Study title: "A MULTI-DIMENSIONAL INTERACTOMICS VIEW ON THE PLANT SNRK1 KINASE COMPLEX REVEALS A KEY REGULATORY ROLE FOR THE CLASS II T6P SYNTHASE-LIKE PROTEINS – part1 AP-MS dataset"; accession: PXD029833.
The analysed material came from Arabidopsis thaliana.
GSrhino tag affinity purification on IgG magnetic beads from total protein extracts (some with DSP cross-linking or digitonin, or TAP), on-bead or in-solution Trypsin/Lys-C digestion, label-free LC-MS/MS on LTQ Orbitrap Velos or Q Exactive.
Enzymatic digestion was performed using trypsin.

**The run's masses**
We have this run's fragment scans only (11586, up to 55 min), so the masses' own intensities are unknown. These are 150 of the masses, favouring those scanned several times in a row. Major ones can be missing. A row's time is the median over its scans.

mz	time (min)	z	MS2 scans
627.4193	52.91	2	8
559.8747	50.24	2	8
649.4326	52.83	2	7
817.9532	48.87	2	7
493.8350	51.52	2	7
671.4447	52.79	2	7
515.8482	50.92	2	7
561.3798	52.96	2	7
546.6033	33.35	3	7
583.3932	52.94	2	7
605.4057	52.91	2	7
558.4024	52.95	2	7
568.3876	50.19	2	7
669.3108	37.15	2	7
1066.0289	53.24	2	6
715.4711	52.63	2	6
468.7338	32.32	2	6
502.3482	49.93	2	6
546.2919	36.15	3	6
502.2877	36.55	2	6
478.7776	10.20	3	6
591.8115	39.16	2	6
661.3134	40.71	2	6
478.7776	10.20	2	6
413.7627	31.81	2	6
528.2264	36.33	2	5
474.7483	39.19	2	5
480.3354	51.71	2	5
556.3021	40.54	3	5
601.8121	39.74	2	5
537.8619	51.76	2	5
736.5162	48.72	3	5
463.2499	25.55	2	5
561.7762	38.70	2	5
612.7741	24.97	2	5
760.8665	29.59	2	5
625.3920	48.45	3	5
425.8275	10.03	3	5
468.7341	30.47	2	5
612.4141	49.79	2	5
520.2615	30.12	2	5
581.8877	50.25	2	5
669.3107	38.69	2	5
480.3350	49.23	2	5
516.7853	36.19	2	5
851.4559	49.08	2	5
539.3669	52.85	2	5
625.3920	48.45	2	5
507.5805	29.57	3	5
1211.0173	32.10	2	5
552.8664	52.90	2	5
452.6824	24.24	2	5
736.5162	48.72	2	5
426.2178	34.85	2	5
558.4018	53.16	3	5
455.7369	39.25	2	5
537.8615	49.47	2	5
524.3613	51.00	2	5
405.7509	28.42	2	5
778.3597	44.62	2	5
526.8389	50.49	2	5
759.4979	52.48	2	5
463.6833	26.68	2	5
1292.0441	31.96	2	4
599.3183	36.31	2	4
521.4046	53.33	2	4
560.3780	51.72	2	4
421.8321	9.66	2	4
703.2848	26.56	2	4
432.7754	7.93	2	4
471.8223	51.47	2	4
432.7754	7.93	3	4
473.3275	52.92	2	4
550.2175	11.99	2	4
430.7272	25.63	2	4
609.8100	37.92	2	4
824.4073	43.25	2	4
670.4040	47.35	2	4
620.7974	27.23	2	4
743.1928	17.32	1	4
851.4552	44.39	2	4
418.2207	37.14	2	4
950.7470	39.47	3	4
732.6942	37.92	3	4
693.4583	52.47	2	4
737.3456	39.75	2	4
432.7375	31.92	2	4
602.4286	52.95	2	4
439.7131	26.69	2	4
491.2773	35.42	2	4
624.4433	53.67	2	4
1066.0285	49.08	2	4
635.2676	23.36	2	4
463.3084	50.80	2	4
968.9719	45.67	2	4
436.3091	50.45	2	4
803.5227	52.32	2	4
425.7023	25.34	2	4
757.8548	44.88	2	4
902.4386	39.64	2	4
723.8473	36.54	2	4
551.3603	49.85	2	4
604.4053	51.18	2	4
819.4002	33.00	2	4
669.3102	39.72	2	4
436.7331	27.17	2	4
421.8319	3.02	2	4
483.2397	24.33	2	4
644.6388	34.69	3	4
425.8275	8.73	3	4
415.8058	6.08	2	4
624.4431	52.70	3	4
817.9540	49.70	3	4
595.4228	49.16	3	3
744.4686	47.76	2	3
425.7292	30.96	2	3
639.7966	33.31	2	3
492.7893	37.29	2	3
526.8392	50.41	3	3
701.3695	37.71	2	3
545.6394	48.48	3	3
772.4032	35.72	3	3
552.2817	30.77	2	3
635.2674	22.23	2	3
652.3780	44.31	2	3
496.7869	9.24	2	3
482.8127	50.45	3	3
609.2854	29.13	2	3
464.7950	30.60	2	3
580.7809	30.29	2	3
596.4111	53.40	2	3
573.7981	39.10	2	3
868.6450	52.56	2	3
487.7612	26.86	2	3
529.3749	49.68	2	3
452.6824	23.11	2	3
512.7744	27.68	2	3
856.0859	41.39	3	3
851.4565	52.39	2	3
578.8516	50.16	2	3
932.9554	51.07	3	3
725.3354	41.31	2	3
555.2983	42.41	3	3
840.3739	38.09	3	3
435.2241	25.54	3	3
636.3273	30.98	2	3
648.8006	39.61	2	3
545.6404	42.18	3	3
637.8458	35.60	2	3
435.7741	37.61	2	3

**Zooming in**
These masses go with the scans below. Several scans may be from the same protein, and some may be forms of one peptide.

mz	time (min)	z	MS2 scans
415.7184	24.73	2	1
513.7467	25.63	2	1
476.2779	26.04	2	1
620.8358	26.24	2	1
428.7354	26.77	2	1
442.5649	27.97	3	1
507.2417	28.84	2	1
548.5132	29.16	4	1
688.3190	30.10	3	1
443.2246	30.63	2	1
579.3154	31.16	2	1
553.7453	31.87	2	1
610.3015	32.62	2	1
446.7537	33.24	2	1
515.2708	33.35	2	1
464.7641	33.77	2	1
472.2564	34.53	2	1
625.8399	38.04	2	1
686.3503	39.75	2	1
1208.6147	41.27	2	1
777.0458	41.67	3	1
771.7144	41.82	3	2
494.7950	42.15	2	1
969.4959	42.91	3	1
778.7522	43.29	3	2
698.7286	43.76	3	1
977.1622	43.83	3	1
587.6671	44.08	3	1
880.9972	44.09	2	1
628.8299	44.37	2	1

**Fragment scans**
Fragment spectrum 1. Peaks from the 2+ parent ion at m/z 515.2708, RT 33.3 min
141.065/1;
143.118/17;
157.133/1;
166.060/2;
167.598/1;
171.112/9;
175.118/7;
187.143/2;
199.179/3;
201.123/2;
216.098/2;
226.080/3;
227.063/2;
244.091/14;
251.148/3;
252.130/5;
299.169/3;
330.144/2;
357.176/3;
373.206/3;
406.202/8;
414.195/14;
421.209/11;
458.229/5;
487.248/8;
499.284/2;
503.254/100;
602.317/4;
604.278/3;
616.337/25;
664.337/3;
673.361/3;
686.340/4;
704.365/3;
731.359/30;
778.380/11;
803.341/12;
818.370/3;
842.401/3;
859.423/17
Suggested sequence: GIQDIPSGSR
Estimated confidence: firm
Next best: none found
Source protein: Uncharacterized protein F15D2.28 (F15D2.28, Q9C7R4)
Identified fragments: 143.118: a2, 171.112: b2, 175.118: y1, 216.098: int. QD-CO, 244.091: int. QD, 252.130: y5²⁺, 299.169: b3, 357.176: y7-H2O²⁺, 406.202: y4, 414.195: b4, 421.209: y8-H2O²⁺, 503.254: y5, 616.337: y6, 731.359: y7, 842.401: y8-NH3, 859.423: y8

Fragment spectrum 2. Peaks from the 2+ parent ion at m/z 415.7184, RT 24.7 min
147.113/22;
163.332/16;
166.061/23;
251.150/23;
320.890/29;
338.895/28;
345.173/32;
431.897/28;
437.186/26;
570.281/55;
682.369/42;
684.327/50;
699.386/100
Suggested sequence: MGRPQNK
Estimated confidence: good
Next best: none found
Source protein: Uncharacterized protein F15D2.28 (F15D2.28, Q9C7R4)
Identified fragments: 147.113: y1, 345.173: b3, 570.281: b5, 682.369: y6-NH3, 684.327: b6, 699.386: y6

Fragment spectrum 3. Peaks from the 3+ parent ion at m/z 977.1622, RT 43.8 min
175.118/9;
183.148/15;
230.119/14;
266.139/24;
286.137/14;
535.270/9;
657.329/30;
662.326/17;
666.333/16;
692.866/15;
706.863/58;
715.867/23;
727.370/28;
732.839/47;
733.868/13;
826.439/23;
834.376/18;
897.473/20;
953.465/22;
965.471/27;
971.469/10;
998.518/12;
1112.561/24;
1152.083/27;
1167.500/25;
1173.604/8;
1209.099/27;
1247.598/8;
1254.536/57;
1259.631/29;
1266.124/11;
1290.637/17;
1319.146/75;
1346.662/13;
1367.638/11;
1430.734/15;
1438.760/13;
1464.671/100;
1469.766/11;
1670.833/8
Suggested sequence: GDLLNASYYHIVNPLFNTAVGAEVSHK
Estimated confidence: firm
Next best: none found
Source protein: Mitochondrial outer membrane protein porin 1 (VDAC1, Q9SRH5)
Identified fragments: 286.137: b3, 727.370: y7, 826.439: y8, 897.473: y9, 998.518: y10, 1112.561: y11, 1173.604: y21²⁺, 1209.099: y22²⁺, 1247.598: b11, 1259.631: y12, 1266.124: y23²⁺, 1346.662: b12, 1469.766: y14, 1670.833: b15

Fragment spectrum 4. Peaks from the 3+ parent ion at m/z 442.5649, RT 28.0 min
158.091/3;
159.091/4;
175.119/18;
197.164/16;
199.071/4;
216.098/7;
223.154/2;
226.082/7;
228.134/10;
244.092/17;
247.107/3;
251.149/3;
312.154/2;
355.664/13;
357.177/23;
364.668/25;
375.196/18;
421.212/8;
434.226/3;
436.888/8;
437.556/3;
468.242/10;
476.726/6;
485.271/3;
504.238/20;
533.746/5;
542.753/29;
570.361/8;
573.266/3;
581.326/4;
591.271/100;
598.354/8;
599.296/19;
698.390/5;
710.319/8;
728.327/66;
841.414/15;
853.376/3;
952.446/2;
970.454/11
Suggested sequence: KINEIHSEAER
Estimated confidence: firm
Next best: none found
Source protein: Eukaryotic translation initiation factor isoform 4G-2 (EIF(ISO)4G2, O82233)
Identified fragments: 158.091: y1-NH3, 175.119: y1, 216.098: int. NE-CO, 223.154: int. IH-CO, 226.082: int. NE-H2O, 228.134: int. IN, 244.092: int. NE, 251.149: int. IH, 355.664: y6-H2O²⁺, 357.177: int. INE, 364.668: y6²⁺, 375.196: y3, 421.212: y7²⁺, 436.888: p-NH3³⁺, 468.242: b4-NH3, 476.726: y8-H2O²⁺, 485.271: b4, 504.238: y4, 533.746: y9-H2O²⁺, 542.753: y9²⁺, 570.361: a5, 573.266: y5-H2O, 581.326: b5-NH3, 591.271: y5, 598.354: b5, 599.296: y10²⁺, 710.319: y6-H2O, 728.327: y6, 841.414: y7, 952.446: y8-H2O, 970.454: y8

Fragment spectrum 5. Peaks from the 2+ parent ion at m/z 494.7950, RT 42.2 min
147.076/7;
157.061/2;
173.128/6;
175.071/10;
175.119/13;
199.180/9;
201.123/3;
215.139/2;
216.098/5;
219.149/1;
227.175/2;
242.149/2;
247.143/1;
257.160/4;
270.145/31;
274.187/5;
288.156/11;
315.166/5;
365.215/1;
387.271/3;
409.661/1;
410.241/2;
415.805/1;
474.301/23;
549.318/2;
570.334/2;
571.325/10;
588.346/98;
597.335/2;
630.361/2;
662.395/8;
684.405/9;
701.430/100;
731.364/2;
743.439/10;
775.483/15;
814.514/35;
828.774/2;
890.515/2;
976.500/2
Suggested sequence: SSLLNSLVR
Estimated confidence: firm
Next best: none found
Source protein: hypothetical protein (AN1_LOCUS21945, A0A654G0L5)
Identified fragments: 147.076: a2, 157.061: b2-H2O, 173.128: int. SL-CO, 175.071: b2, 175.119: y1, 199.180: int. LL-CO, 201.123: int. SL, 227.175: int. LL, 257.160: y2-NH3, 270.145: b3-H2O, 274.187: y2, 288.156: b3, 315.166: int. LNS, 387.271: y3, 474.301: y4, 570.334: y5-H2O, 571.325: y5-NH3, 588.346: y5, 684.405: y6-NH3, 701.430: y6, 814.514: y7

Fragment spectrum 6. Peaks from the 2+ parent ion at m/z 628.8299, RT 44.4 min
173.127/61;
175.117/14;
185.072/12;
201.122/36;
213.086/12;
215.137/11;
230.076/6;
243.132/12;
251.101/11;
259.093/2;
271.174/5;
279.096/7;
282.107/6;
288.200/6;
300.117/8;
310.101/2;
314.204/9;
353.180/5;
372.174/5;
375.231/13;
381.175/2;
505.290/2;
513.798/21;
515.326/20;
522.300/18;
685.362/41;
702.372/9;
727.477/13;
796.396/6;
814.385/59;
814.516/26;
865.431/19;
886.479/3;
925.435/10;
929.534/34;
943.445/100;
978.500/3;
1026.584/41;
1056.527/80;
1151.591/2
Suggested sequence: SLLEEYFSIR
Estimated confidence: firm
Next best: none found
Source protein: Eukaryotic translation initiation factor isoform 4G-2 (EIF(ISO)4G2, O82233)
Identified fragments: 173.127: a2, 175.117: y1, 201.122: b2, 215.137: int. LE-CO, 243.132: int. LE, 259.093: int. EE, 271.174: y2-NH3, 288.200: y2, 314.204: b3, 372.174: int. LEE, 375.231: y3, 522.300: y4, 685.362: y5, 796.396: y6-H2O, 925.435: y7-H2O, 943.445: y7, 1056.527: y8, 1151.591: y9-H2O

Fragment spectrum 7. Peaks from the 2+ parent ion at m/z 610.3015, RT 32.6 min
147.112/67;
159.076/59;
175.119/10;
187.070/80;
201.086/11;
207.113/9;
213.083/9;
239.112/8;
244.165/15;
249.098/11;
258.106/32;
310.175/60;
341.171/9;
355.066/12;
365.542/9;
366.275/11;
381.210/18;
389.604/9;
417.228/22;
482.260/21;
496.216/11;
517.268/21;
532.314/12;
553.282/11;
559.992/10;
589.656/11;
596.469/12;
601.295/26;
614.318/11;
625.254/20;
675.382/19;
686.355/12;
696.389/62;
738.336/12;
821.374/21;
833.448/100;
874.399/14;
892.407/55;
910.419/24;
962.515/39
Suggested sequence: DAAEHTLTAYK
Estimated confidence: firm
Next best: none found
Source protein: 14-3-3-like protein GF14 phi (GRF4, P46077) (or a close relative)
Identified fragments: 147.112: y1, 159.076: a2, 187.070: b2, 201.086: int. AE, 239.112: int. HT, 258.106: b3, 310.175: y2, 381.210: y3, 417.228: y7²⁺, 482.260: y4, 517.268: y9²⁺, 601.295: p-H2O²⁺, 625.254: b6, 696.389: y6, 738.336: b7, 821.374: b8-H2O, 833.448: y7, 892.407: b9-H2O, 910.419: b9

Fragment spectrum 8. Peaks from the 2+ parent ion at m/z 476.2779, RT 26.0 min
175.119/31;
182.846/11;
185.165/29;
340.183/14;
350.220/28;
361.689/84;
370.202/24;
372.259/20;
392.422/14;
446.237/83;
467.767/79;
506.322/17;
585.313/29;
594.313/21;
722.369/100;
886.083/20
Suggested sequence: VIHRPSSR
Estimated confidence: fair
Next best: none found
Source protein: Mitogen-activated protein kinase kinase 4 (MKK4, O80397), if the peptide is right
Identified fragments: 175.119: y1, 185.165: a2, 350.220: b3, 361.689: y6-NH3²⁺, 370.202: y6²⁺, 446.237: y4, 467.767: p-NH3²⁺, 506.322: b4, 585.313: y5-NH3, 722.369: y6-NH3

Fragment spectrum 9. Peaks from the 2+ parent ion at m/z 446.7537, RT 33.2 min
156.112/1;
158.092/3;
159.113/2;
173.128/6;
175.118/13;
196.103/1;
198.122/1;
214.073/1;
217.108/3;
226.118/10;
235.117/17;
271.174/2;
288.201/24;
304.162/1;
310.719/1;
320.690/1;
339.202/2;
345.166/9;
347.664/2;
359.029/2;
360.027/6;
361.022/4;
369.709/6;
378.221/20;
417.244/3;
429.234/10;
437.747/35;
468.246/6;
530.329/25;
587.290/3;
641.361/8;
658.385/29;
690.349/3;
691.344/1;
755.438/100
Suggested sequence: HPQLELR
Estimated confidence: firm
Next best: none found
Source protein: Eukaryotic translation initiation factor isoform 4G-2 (EIF(ISO)4G2, O82233)
Identified fragments: 158.092: y1-NH3, 175.118: y1, 198.122: int. PQ-CO, 217.108: b2-H2O, 226.118: int. PQ, 235.117: b2, 271.174: y2-NH3, 288.201: y2, 320.690: y5-H2O²⁺, 339.202: int. PQL, 345.166: b3-H2O, 369.709: y6-NH3²⁺, 378.221: y6²⁺, 417.244: y3, 437.747: p-H2O²⁺, 468.246: int. PQLE, 530.329: y4, 587.290: b5-H2O, 641.361: y5-NH3, 658.385: y5, 755.438: y6

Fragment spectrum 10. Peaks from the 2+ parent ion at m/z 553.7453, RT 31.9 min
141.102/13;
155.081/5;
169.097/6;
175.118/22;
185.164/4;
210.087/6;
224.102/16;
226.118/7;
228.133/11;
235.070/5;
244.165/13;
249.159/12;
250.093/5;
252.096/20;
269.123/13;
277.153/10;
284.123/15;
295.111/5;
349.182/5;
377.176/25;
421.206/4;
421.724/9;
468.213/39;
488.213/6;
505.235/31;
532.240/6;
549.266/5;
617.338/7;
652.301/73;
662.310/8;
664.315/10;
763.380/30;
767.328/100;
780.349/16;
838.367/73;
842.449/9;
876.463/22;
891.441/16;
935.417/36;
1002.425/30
Suggested sequence: NGPADFQSDR
Estimated confidence: firm
Next best: none found
Source protein: Uncharacterized protein F15D2.28 (F15D2.28, Q9C7R4)
Identified fragments: 141.102: int. PA-CO, 155.081: int. GP, 169.097: int. PA, 175.118: y1, 226.118: int. GPA, 252.096: b3-NH3, 269.123: b3, 284.123: int. PAD, 377.176: y3, 468.213: y8²⁺, 488.213: y4-NH3, 505.235: y4, 652.301: y5, 767.328: y6, 838.367: y7, 935.417: y8

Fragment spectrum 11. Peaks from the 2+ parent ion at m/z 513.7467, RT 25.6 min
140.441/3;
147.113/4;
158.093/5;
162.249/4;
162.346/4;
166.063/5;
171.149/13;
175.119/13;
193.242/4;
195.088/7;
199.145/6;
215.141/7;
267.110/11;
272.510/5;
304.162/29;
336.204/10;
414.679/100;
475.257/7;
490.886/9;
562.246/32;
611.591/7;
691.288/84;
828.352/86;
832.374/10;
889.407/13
Suggested sequence: VVHEEEER
Estimated confidence: firm
Next best: none found
Source protein: Transcription initiation factor TFIID subunit 4b (TAF4B, F4K4L7)
Identified fragments: 158.093: y1-NH3, 171.149: a2, 175.119: y1, 199.145: b2, 267.110: int. HE, 304.162: y2, 336.204: b3, 414.679: y6²⁺, 562.246: y4, 691.288: y5, 828.352: y6

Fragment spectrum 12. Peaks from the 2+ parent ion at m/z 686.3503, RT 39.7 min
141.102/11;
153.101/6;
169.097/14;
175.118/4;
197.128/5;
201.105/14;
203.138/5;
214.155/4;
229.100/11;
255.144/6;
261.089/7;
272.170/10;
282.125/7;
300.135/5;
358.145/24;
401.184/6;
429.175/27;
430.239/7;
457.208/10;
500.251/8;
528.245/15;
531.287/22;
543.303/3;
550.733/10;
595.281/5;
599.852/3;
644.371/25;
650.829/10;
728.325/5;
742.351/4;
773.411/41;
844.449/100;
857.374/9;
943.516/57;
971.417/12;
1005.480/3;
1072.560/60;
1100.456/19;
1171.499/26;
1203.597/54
Suggested sequence: APMEVAEITSAPR
Estimated confidence: firm
Next best: none found
Source protein: E3 ubiquitin ligase PQT3-like (At5g47430, B9DFV2)
Identified fragments: 141.102: a2, 169.097: b2, 175.118: y1, 201.105: int. PM-CO, 229.100: int. PM, 255.144: y2-NH3, 261.089: int. ME, 272.170: y2, 282.125: b3-H2O, 300.135: b3, 358.145: int. PME, 401.184: a4, 429.175: b4, 430.239: y4, 457.208: int. PMEV, 500.251: a5, 528.245: b5, 531.287: y5, 644.371: y6, 650.829: y12²⁺, 728.325: b7, 773.411: y7, 844.449: y8, 943.516: y9, 1072.560: y10, 1203.597: y11

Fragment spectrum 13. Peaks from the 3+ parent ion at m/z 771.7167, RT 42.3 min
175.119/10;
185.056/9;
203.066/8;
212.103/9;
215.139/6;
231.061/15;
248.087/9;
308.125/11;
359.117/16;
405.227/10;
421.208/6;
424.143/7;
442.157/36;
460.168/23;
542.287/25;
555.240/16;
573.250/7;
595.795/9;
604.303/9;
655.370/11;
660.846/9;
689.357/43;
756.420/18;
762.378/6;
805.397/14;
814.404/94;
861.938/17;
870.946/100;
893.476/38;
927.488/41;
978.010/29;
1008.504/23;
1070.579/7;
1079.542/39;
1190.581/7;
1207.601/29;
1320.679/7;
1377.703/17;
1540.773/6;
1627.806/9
Suggested sequence: DDQTLLSYGLQADHTIHMVR
Estimated confidence: firm
Next best: none found
Source protein: Ubiquitin domain-containing protein DSK2b (DSK2B, Q9SII8)
Identified fragments: 175.119: y1, 203.066: a2, 215.139: int. TL, 231.061: b2, 308.125: int. SYG, 359.117: b3, 405.227: y3, 421.208: int. LSYG, 442.157: b4-H2O, 460.168: b4, 542.287: y4, 555.240: b5-H2O, 573.250: b5, 595.795: y10-NH3²⁺, 604.303: y10²⁺, 655.370: y5, 660.846: y11²⁺, 689.357: y12²⁺, 756.420: y6, 762.378: y13-NH3²⁺, 805.397: y14-H2O²⁺, 814.404: y14²⁺, 861.938: y15-H2O²⁺, 870.946: y15²⁺, 893.476: y7, 927.488: y16²⁺, 978.010: y17²⁺, 1008.504: y8, 1079.542: y9, 1190.581: y10-NH3, 1207.601: y10, 1320.679: y11, 1377.703: y12, 1540.773: y13, 1627.806: y14

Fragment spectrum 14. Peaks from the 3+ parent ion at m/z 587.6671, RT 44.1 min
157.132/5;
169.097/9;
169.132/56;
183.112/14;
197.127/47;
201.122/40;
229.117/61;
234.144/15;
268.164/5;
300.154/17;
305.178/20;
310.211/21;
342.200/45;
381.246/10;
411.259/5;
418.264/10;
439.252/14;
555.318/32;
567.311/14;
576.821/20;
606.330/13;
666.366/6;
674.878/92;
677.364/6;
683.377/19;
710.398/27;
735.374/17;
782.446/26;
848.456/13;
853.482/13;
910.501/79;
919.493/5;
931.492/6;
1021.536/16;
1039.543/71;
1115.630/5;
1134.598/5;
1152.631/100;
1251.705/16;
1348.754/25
Suggested sequence: IDIAPVLEGAVQHIASK
Estimated confidence: firm
Next best: none found
Source protein: Actin-related protein 7 (ARP7, Q8L4Y5)
Identified fragments: 169.097: int. AP, 169.132: int. PV-CO, 197.127: int. PV, 201.122: a2, 229.117: b2, 234.144: y2, 268.164: int. APV, 300.154: int. DIA, 305.178: y3, 310.211: int. PVL, 342.200: b3, 381.246: int. IAPV, 418.264: y4, 439.252: int. PVLE, 555.318: y5, 567.311: int. PVLEGA, 576.821: y11²⁺, 666.366: y13-NH3²⁺, 674.878: y13²⁺, 683.377: y6, 710.398: y14²⁺, 782.446: y7, 853.482: y8, 910.501: y9, 1021.536: y10-H2O, 1039.543: y10, 1152.631: y11, 1251.705: y12, 1348.754: y13

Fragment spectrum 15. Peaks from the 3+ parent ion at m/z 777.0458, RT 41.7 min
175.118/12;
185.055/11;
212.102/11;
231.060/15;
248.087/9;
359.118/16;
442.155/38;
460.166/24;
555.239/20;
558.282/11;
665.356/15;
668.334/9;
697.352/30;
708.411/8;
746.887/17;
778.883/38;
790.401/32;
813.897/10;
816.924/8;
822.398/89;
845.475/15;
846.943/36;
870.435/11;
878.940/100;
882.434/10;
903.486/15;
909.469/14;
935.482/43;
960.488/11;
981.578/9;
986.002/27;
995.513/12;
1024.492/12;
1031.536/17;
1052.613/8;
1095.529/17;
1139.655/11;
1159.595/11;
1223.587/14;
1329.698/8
Relative to scan 13, this peptide measures about 15.99 Da heavier. The peaks in common include that scan's b2, b3, b4 and y1. Moved by the same mass: that scan's y4 to 558.282, y7 to 909.469, y8 to 1024.492, y9 to 1095.529, y10 to 1223.587.
Suggested sequence: DDQTLLSYGLQADHTIHM[Oxidation]VR
Estimated confidence: firm
Next best: none found
Source protein: Ubiquitin domain-containing protein DSK2b (DSK2B, Q9SII8)
Identified fragments: 175.118: y1, 231.060: b2, 359.118: b3, 442.155: b4-H2O, 460.166: b4, 555.239: b5-H2O, 558.282: y4, 665.356: y12-CH4SO²⁺, 697.352: y12²⁺, 708.411: y6-CH4SO, 746.887: y13-CH4SO²⁺, 778.883: y13²⁺, 790.401: y14-CH4SO²⁺, 822.398: y14²⁺, 845.475: y7-CH4SO, 846.943: y15-CH4SO²⁺, 870.435: y15-NH3²⁺, 878.940: y15²⁺, 903.486: y16-CH4SO²⁺, 909.469: y7, 935.482: y16²⁺, 986.002: y17²⁺, 1024.492: y8, 1031.536: y9-CH4SO, 1095.529: y9, 1159.595: y10-CH4SO, 1223.587: y10, 1329.698: y12-CH4SO

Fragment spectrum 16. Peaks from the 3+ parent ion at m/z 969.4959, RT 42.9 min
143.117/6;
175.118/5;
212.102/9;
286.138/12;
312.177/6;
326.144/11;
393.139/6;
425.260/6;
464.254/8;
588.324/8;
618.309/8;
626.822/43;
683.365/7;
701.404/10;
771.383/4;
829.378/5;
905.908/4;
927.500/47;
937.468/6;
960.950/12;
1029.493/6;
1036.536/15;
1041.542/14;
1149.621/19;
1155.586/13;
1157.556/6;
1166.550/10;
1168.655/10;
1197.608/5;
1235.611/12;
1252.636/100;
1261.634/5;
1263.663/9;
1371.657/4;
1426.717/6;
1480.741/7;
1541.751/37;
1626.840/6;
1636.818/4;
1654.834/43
Suggested sequence: GIDVQTVSHVINYDIPNNPELYIHR
Estimated confidence: firm
Next best: none found
Source protein: DEAD-box ATP-dependent RNA helicase 34 (RH34, Q9C8J1)
Identified fragments: 143.117: a2, 175.118: y1, 212.102: int. PN, 286.138: b3, 312.177: y2, 326.144: int. PNN, 393.139: int. NYD, 425.260: y3, 464.254: y7²⁺, 588.324: y4, 618.309: y10-NH3²⁺, 626.822: y10²⁺, 683.365: y11²⁺, 701.404: y5, 771.383: b14²⁺, 927.500: y7, 937.468: b9, 1036.536: b10, 1041.542: y8, 1149.621: b11, 1155.586: y9, 1197.608: y20²⁺, 1235.611: y10-NH3, 1252.636: y10, 1261.634: y21²⁺, 1263.663: b12, 1426.717: b13, 1480.741: y12, 1541.751: b14, 1626.840: a15, 1636.818: b15-H2O, 1654.834: b15

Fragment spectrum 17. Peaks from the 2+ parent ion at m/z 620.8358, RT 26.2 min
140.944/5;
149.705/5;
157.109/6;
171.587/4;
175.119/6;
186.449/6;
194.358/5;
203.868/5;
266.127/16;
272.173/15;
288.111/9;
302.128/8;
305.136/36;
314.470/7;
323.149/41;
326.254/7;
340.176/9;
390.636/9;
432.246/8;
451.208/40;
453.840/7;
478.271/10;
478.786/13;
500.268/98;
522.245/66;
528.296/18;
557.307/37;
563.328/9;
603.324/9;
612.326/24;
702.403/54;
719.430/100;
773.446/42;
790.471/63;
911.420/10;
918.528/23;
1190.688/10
Suggested sequence: GQHQAPPPRPR
Estimated confidence: firm
Next best: none found
Source protein: Transcription factor 25 (At2g46900, A0A178VSX5)
Identified fragments: 157.109: y1-H2O, 175.119: y1, 266.127: int. QH, 272.173: y2, 305.136: b3-H2O, 323.149: b3, 451.208: b4, 522.245: b5, 528.296: y9²⁺, 612.326: p-NH3²⁺, 702.403: y6-NH3, 719.430: y6, 773.446: y7-NH3, 790.471: y7, 918.528: y8

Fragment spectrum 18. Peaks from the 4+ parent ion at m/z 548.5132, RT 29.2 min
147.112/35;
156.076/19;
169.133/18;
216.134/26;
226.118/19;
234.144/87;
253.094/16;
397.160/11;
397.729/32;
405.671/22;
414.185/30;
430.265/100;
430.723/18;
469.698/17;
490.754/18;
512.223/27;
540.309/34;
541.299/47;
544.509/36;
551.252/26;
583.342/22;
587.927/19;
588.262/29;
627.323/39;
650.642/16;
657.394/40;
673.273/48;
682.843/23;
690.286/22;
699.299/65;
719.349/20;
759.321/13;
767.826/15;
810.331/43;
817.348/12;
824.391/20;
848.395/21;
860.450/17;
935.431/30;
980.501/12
Suggested sequence: KNEDADHQSSVADHVQPVSK
Estimated confidence: firm
Next best: none found
Source protein: Transcription factor 25 (At2g46900, A0A178VSX5)
Identified fragments: 147.112: y1, 216.134: y2-H2O, 226.118: b2-NH3, 234.144: y2, 253.094: int. DH, 397.160: b7-NH3²⁺, 397.729: y7²⁺, 405.671: b7²⁺, 430.265: y4, 469.698: b8²⁺, 490.754: y9²⁺, 512.223: b14³⁺, 540.309: y5-H2O, 541.299: y5-NH3, 587.927: b16³⁺, 588.262: b16³⁺+i, 627.323: y12²⁺, 657.394: y6, 673.273: b6, 682.843: y13-NH3²⁺, 690.286: b13-H2O²⁺, 699.299: b13²⁺, 759.321: b14-NH3²⁺, 767.826: b14²⁺, 810.331: b7, 817.348: b15²⁺, 980.501: y9

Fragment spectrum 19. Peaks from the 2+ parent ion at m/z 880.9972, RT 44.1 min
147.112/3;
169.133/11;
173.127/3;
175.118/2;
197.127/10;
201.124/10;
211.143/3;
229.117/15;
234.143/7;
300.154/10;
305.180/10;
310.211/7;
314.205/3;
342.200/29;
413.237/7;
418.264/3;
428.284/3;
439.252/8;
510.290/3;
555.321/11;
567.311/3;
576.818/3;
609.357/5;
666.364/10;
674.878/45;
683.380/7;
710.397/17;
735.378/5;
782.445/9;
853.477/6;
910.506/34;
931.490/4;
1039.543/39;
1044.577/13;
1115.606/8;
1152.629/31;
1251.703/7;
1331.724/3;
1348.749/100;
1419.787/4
The same neutral mass as scan 14, in a different charge state and at about the same time. Shared peaks include that scan's y9, y10, y11, y11²⁺, y12, y13, y13²⁺ and y14²⁺.
Suggested sequence: IDIAPVLEGAVQHIASK
Estimated confidence: firm
Next best: none found
Source protein: Actin-related protein 7 (ARP7, Q8L4Y5)
Identified fragments: 147.112: y1, 169.133: int. PV-CO, 197.127: int. PV, 201.124: a2, 229.117: b2, 234.143: y2, 300.154: int. DIA, 305.180: y3, 310.211: int. PVL, 314.205: a3, 342.200: b3, 413.237: b4, 418.264: y4, 439.252: int. PVLE, 510.290: b5, 555.321: y5, 567.311: int. PVLEGA, 576.818: y11²⁺, 609.357: b6, 674.878: y13²⁺, 683.380: y6, 710.397: y14²⁺, 782.445: y7, 853.477: y8, 910.506: y9, 1039.543: y10, 1152.629: y11, 1251.703: y12, 1331.724: y13-NH3, 1348.749: y13, 1419.787: y14

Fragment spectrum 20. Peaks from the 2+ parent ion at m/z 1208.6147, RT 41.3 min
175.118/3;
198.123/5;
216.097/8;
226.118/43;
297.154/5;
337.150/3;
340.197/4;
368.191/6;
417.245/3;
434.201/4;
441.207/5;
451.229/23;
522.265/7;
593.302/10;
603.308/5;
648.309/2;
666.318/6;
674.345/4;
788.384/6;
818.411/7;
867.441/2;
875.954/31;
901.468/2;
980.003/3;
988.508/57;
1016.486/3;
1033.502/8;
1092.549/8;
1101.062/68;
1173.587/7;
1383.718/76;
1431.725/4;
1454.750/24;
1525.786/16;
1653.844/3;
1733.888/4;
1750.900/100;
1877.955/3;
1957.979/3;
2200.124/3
Suggested sequence: SQPQPQPQAAPLANSLNAGELER
Estimated confidence: firm
Next best: none found
Source protein: Eukaryotic translation initiation factor isoform 4G-2 (EIF(ISO)4G2, O82233)
Identified fragments: 175.118: y1, 198.123: int. QP-CO, 216.097: b2, 226.118: int. QP, 297.154: int. PQA, 368.191: int. PQAA, 417.245: y3, 441.207: b4, 451.229: int. QPQP, 522.265: int. PQPQA, 593.302: int. PQPQAA, 603.308: y5, 648.309: b6-H2O, 666.318: b6, 674.345: y6, 788.384: y7, 867.441: y17-NH3²⁺, 875.954: y17²⁺, 901.468: y8, 980.003: y19-NH3²⁺, 988.508: y9, 1033.502: b10, 1092.549: y21-NH3²⁺, 1101.062: y21²⁺, 1173.587: y11, 1383.718: y13, 1454.750: y14, 1525.786: y15, 1653.844: y16, 1733.888: y17-NH3, 1750.900: y17

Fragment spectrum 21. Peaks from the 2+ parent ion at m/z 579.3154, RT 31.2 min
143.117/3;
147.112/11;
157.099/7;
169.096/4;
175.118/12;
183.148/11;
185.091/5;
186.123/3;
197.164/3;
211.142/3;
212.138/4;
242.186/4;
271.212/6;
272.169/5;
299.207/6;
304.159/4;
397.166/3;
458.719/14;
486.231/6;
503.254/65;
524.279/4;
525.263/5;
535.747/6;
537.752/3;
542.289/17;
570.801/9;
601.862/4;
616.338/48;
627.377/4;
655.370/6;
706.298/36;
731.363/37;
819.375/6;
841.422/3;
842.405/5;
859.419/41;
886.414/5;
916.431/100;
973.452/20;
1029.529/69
Relative to scan 1, this peptide measures about 128.09 Da heavier. The peaks in common include scan 1's y1, y5, y6, y7 and y8. Shifted by that mass: scan 1's b2 to 299.207 (b3 here), b4 to 542.289 (b5 here).
Suggested sequence: KGIQDIPSGSR
Estimated confidence: firm
Next best: none found
Source protein: Uncharacterized protein F15D2.28 (F15D2.28, Q9C7R4)
Identified fragments: 169.096: b2-NH3, 175.118: y1, 183.148: int. IP-CO, 185.091: int. PS, 186.123: b2, 211.142: int. IP, 271.212: a3, 299.207: b3, 486.231: y5-NH3, 503.254: y5, 524.279: b5-H2O, 525.263: b5-NH3, 542.289: b5, 570.801: p-NH3²⁺, 616.338: y6, 627.377: a6, 655.370: b6, 731.363: y7, 859.419: y8, 1029.529: y10

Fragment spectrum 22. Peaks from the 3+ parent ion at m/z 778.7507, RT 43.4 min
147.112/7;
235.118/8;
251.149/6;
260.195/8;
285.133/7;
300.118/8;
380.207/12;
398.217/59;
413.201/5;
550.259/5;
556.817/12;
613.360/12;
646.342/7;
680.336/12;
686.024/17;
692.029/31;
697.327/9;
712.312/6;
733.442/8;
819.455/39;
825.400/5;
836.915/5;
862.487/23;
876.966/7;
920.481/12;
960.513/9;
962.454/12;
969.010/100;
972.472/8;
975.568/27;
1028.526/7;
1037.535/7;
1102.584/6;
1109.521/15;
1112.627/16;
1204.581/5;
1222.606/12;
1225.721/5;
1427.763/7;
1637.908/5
Suggested sequence: IFHPSDPLSDLHLEATTSLLK
Estimated confidence: firm
Next best: none found
Source protein: Transcription regulator (NOT1, F4HVV6)
Identified fragments: 147.112: y1, 235.118: int. HP, 251.149: int. LH, 260.195: y2, 285.133: int. FH, 300.118: int. PSD, 380.207: b3-H2O, 398.217: b3, 413.201: int. SDPL, 556.817: y10²⁺, 613.360: y11²⁺, 646.342: y18³⁺, 680.336: b12²⁺, 692.029: y19³⁺, 697.327: b6, 733.442: y7, 819.455: y15²⁺, 836.915: b15²⁺, 862.487: y8, 876.966: y16²⁺, 920.481: y17²⁺, 969.010: y18²⁺, 972.472: b18-H2O²⁺, 975.568: y9, 1028.526: y19-H2O²⁺, 1037.535: y19²⁺, 1109.521: b10, 1112.627: y10, 1222.606: b11, 1225.721: y11, 1427.763: y13, 1637.908: y15

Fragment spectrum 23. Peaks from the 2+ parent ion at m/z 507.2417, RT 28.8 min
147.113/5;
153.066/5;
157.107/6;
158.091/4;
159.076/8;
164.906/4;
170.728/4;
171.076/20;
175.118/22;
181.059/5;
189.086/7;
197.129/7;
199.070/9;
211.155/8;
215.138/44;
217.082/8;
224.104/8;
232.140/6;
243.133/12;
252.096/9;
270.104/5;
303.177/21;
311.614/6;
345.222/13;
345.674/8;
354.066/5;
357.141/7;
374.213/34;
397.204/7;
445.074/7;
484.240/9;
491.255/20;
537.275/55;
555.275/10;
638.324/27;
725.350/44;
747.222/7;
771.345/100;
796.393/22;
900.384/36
Suggested sequence: ESASTYAAGR as its M+1 isotope
Estimated confidence: good
Next best: none found
Source protein: Protein RRC1 (RRC1, Q9C5J3)
Identified fragments: 157.107: y1-H2O, 158.091: y1-NH3, 159.076: int. SA, 175.118: y1, 189.086: a2, 199.070: b2-H2O, 217.082: b2, 232.140: y2, 270.104: b3-H2O, 303.177: y3, 357.141: b4-H2O, 374.213: y4, 537.275: y5, 638.324: y6, 725.350: y7, 796.393: y8

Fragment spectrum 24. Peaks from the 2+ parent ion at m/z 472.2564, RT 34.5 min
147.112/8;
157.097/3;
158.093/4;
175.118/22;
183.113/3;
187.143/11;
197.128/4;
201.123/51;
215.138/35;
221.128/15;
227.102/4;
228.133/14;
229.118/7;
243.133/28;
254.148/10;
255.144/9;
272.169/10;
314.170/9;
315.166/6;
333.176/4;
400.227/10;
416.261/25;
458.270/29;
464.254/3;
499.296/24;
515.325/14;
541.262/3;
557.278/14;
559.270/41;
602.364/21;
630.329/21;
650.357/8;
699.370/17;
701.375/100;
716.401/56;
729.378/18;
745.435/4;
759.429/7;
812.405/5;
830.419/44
Suggested sequence: LEAMVQPR
Estimated confidence: firm
Next best: none found
Source protein: Conserved oligomeric Golgi complex subunit 7 (COG7, Q9FGN0)
Identified fragments: 158.093: y1-NH3, 175.118: y1, 215.138: a2, 228.133: int. VQ, 243.133: b2, 255.144: y2-NH3, 272.169: y2, 314.170: b3, 400.227: y3, 499.296: y4, 630.329: y5, 701.375: y6, 812.405: y7-H2O, 830.419: y7

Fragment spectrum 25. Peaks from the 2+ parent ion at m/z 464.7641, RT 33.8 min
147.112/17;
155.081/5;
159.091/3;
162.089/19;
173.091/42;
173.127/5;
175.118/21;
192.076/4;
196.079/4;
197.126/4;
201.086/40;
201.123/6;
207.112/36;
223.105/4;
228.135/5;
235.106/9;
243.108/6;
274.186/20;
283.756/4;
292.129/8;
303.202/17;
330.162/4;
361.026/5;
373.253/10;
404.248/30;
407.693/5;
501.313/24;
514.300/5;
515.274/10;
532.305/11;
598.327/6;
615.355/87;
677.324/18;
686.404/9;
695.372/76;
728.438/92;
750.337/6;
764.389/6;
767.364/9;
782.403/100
Suggested sequence: AELNQVVR
Estimated confidence: firm
Next best: none found
Source protein: Rhodanese-like/PpiC domain-containing protein 12, chloroplastic (At5g19370, Q93WI0)
Identified fragments: 173.091: a2, 175.118: y1, 201.086: b2, 228.135: int. LN, 243.108: int. NQ, 274.186: y2, 373.253: y3, 501.313: y4, 598.327: y5-NH3, 615.355: y5, 728.438: y6
Likely also present: FSYQTGVK, charge 2, m/z 465.24; its peaks: 147.112: y1, 235.106: b2, 303.202: y3, 404.248: y4, 532.305: y5, 695.372: y6, 782.403: y7

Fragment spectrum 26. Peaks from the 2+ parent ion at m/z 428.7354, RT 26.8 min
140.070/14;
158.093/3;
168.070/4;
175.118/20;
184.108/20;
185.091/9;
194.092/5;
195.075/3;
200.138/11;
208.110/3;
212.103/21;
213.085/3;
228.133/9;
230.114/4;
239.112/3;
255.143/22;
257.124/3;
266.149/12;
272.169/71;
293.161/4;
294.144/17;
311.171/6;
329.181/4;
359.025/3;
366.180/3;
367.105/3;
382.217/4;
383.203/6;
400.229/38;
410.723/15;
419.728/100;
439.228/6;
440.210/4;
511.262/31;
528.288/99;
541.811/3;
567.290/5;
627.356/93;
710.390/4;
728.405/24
Suggested sequence: QTVQQPR
Estimated confidence: firm
Next best: none found
Source protein: Eukaryotic translation initiation factor isoform 4G-2 (EIF(ISO)4G2, O82233)
Identified fragments: 158.093: y1-NH3, 175.118: y1, 200.138: int. VQ-CO, 212.103: b2-H2O, 213.085: b2-NH3, 228.133: int. VQ, 230.114: b2, 255.143: y2-NH3, 257.124: int. QQ, 272.169: y2, 311.171: b3-H2O, 329.181: b3, 382.217: y3-H2O, 383.203: y3-NH3, 400.229: y3, 419.728: p-H2O²⁺, 439.228: b4-H2O, 440.210: b4-NH3, 511.262: y4-NH3, 528.288: y4, 567.290: b5-H2O, 627.356: y5, 710.390: y6-H2O, 728.405: y6

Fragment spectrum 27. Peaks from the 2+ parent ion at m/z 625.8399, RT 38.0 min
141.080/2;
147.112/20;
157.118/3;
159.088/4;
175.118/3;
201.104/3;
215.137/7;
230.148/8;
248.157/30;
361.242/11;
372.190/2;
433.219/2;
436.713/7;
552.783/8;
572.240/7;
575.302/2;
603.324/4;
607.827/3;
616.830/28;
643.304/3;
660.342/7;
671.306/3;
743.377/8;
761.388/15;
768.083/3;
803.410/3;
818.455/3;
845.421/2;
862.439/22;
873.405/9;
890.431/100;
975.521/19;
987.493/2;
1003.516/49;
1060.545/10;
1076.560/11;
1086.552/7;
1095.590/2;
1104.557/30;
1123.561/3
Suggested sequence: RFELGGTELTK
Estimated confidence: firm
Next best: none found
Source protein: Actin-related protein 7 (ARP7, Q8L4Y5)
Identified fragments: 147.112: y1, 215.137: int. LT, 230.148: y2-H2O, 248.157: y2, 361.242: y3, 372.190: b7-H2O²⁺, 433.219: b3, 436.713: b8-H2O²⁺, 552.783: b10²⁺, 603.324: b5, 616.830: p-H2O²⁺, 660.342: b6, 743.377: b7-H2O, 761.388: b7, 818.455: y8, 862.439: a8, 873.405: b8-NH3, 890.431: b8, 975.521: a9, 1003.516: b9, 1076.560: y10-H2O, 1086.552: b10-H2O, 1104.557: b10

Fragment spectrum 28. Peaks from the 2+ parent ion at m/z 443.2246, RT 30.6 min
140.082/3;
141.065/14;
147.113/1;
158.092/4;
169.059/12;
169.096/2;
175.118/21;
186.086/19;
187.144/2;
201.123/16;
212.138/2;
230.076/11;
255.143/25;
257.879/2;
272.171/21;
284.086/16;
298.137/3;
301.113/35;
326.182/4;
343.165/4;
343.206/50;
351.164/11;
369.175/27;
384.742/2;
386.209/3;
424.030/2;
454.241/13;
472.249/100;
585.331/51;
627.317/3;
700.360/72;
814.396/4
Suggested sequence: ANDLEAPR
Estimated confidence: firm
Next best: none found
Source protein: RRM domain-containing protein (C24_LOCUS25672, A0A5S9YFG5)
Identified fragments: 158.092: a2, 169.059: b2-NH3, 169.096: int. AP, 175.118: y1, 186.086: b2, 230.076: int. ND, 255.143: y2-NH3, 272.171: y2, 284.086: b3-NH3, 298.137: int. EAP, 301.113: b3, 326.182: y3-NH3, 343.206: y3, 454.241: y4-H2O, 472.249: y4, 585.331: y5, 700.360: y6, 814.396: y7

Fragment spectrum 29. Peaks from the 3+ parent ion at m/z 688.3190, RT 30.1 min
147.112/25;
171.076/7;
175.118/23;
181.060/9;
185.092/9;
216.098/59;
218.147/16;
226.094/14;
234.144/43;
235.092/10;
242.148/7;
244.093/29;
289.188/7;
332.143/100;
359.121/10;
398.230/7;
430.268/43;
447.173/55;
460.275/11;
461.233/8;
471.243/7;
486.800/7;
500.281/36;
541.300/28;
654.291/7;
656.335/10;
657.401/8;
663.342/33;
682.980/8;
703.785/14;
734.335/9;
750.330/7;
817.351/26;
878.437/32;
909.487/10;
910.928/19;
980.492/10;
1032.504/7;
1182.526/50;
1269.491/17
Relative to scan 18, this peptide measures about 128.09 Da lighter. Recurring here: scan 18's y1, y2, y4 and y6. Shifted by that mass, divided by the ion's charge: that scan's b14²⁺ to 703.785 (b13²⁺ here).
Suggested sequence: NEDADHQSSVADHVQPVSK
Estimated confidence: good
Next best: none found
Source protein: Transcription factor 25 (At2g46900, A0A178VSX5)
Identified fragments: 147.112: y1, 216.098: a2, 234.144: y2, 244.093: b2, 359.121: b3, 430.268: y4, 541.300: y5-NH3, 657.401: y6, 703.785: b13²⁺, 817.351: b15²⁺, 909.487: y8, 1269.491: b12

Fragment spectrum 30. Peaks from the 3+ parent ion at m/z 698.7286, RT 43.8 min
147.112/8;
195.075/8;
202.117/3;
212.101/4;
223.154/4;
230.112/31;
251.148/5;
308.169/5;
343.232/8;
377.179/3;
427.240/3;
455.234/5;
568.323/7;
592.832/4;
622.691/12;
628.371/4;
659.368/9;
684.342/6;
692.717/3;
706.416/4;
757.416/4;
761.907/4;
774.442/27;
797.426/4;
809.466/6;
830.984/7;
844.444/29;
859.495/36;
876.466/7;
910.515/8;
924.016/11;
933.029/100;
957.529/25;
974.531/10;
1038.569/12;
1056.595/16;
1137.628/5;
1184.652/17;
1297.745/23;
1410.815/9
Suggested sequence: TQFGLHLLQVLSEREPVK
Estimated confidence: firm
Next best: none found
Source protein: Rhodanese-like/PpiC domain-containing protein 12, chloroplastic (At5g19370, Q93WI0)
Identified fragments: 147.112: y1, 202.117: a2, 212.101: b2-H2O, 223.154: int. LH-CO, 230.112: b2, 251.148: int. LH, 308.169: int. GLH, 343.232: y3, 377.179: b3, 455.234: int. FGLH, 592.832: y10²⁺, 628.371: y5, 684.342: b6, 692.717: p-H2O³⁺, 757.416: y6, 774.442: y13²⁺, 797.426: b7, 830.984: y14²⁺, 844.444: y7, 859.495: y15²⁺, 876.466: b15²⁺, 910.515: b8, 924.016: y16-H2O²⁺, 933.029: y16²⁺, 957.529: y8, 974.531: b17²⁺, 1038.569: b9, 1056.595: y9, 1137.628: b10, 1184.652: y10, 1297.745: y11, 1410.815: y12

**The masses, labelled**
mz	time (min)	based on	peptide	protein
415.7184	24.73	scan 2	MGRPQNK	F15D2.28
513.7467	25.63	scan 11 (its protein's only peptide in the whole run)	VVHEEEER	TAF4B (rests on one peptide)
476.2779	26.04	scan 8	VIHRPSSR (uncertain)	MKK4, if the peptide is right
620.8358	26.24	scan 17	GQHQAPPPRPR	Transcription factor 25 (A0A178VSX5)
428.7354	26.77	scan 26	QTVQQPR	EIF(ISO)4G2
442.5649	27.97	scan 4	KINEIHSEAER	EIF(ISO)4G2
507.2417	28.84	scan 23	ESASTYAAGR as its M+1 isotope	RRC1
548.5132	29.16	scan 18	KNEDADHQSSVADHVQPVSK	Transcription factor 25 (A0A178VSX5)
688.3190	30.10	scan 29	NEDADHQSSVADHVQPVSK	Transcription factor 25 (A0A178VSX5)
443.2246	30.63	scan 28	ANDLEAPR	RRM domain-containing protein (A0A5S9YFG5)
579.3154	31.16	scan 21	KGIQDIPSGSR	F15D2.28
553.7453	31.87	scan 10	NGPADFQSDR	F15D2.28
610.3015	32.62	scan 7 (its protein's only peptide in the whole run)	DAAEHTLTAYK	GRF4 (or a close relative) (rests on one peptide)
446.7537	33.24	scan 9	HPQLELR	EIF(ISO)4G2
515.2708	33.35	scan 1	GIQDIPSGSR	F15D2.28
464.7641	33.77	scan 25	AELNQVVR	At5g19370
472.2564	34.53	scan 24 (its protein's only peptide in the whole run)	LEAMVQPR	COG7 (rests on one peptide)
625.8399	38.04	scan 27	RFELGGTELTK	ARP7
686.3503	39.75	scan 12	APMEVAEITSAPR	At5g47430
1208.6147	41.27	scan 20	SQPQPQPQAAPLANSLNAGELER	EIF(ISO)4G2
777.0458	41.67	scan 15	DDQTLLSYGLQADHTIHM[Oxidation]VR	DSK2B
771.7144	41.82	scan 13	DDQTLLSYGLQADHTIHMVR	DSK2B
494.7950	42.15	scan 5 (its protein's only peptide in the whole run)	SSLLNSLVR	hypothetical protein (A0A654G0L5) (rests on one peptide)
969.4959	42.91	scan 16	GIDVQTVSHVINYDIPNNPELYIHR	RH34
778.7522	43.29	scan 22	IFHPSDPLSDLHLEATTSLLK	NOT1
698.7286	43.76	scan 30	TQFGLHLLQVLSEREPVK	At5g19370
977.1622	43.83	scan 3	GDLLNASYYHIVNPLFNTAVGAEVSHK	VDAC1
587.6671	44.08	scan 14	IDIAPVLEGAVQHIASK	ARP7
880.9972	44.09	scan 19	IDIAPVLEGAVQHIASK	ARP7
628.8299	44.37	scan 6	SLLEEYFSIR	EIF(ISO)4G2

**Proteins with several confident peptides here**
- Scans 1, 2, 10 and 21: 4 peptides of Uncharacterized protein F15D2.28 (F15D2.28, Q9C7R4). These scans cover residues 12-22, 227-233 and 288-297 of its 858 residues.
- Scans 4, 6, 9, 20 and 26: 5 peptides of Eukaryotic translation initiation factor isoform 4G-2 (EIF(ISO)4G2, O82233). These scans cover residues 379-385, 412-422, 496-502, 563-585 and 589-598 of its 747 residues.
- Scans 14, 19 and 27: 2 peptides of Actin-related protein 7 (ARP7, Q8L4Y5). These scans cover residues 148-175 of its 363 residues.
- Scans 17, 18 and 29: 3 peptides of Transcription factor 25 (At2g46900, A0A178VSX5). These scans cover residues 64-83 and 577-587 of its 627 residues.
- Scans 25 and 30: 2 peptides of Rhodanese-like/PpiC domain-containing protein 12, chloroplastic (At5g19370, Q93WI0). These scans cover residues 162-169 and 172-189 of its 299 residues.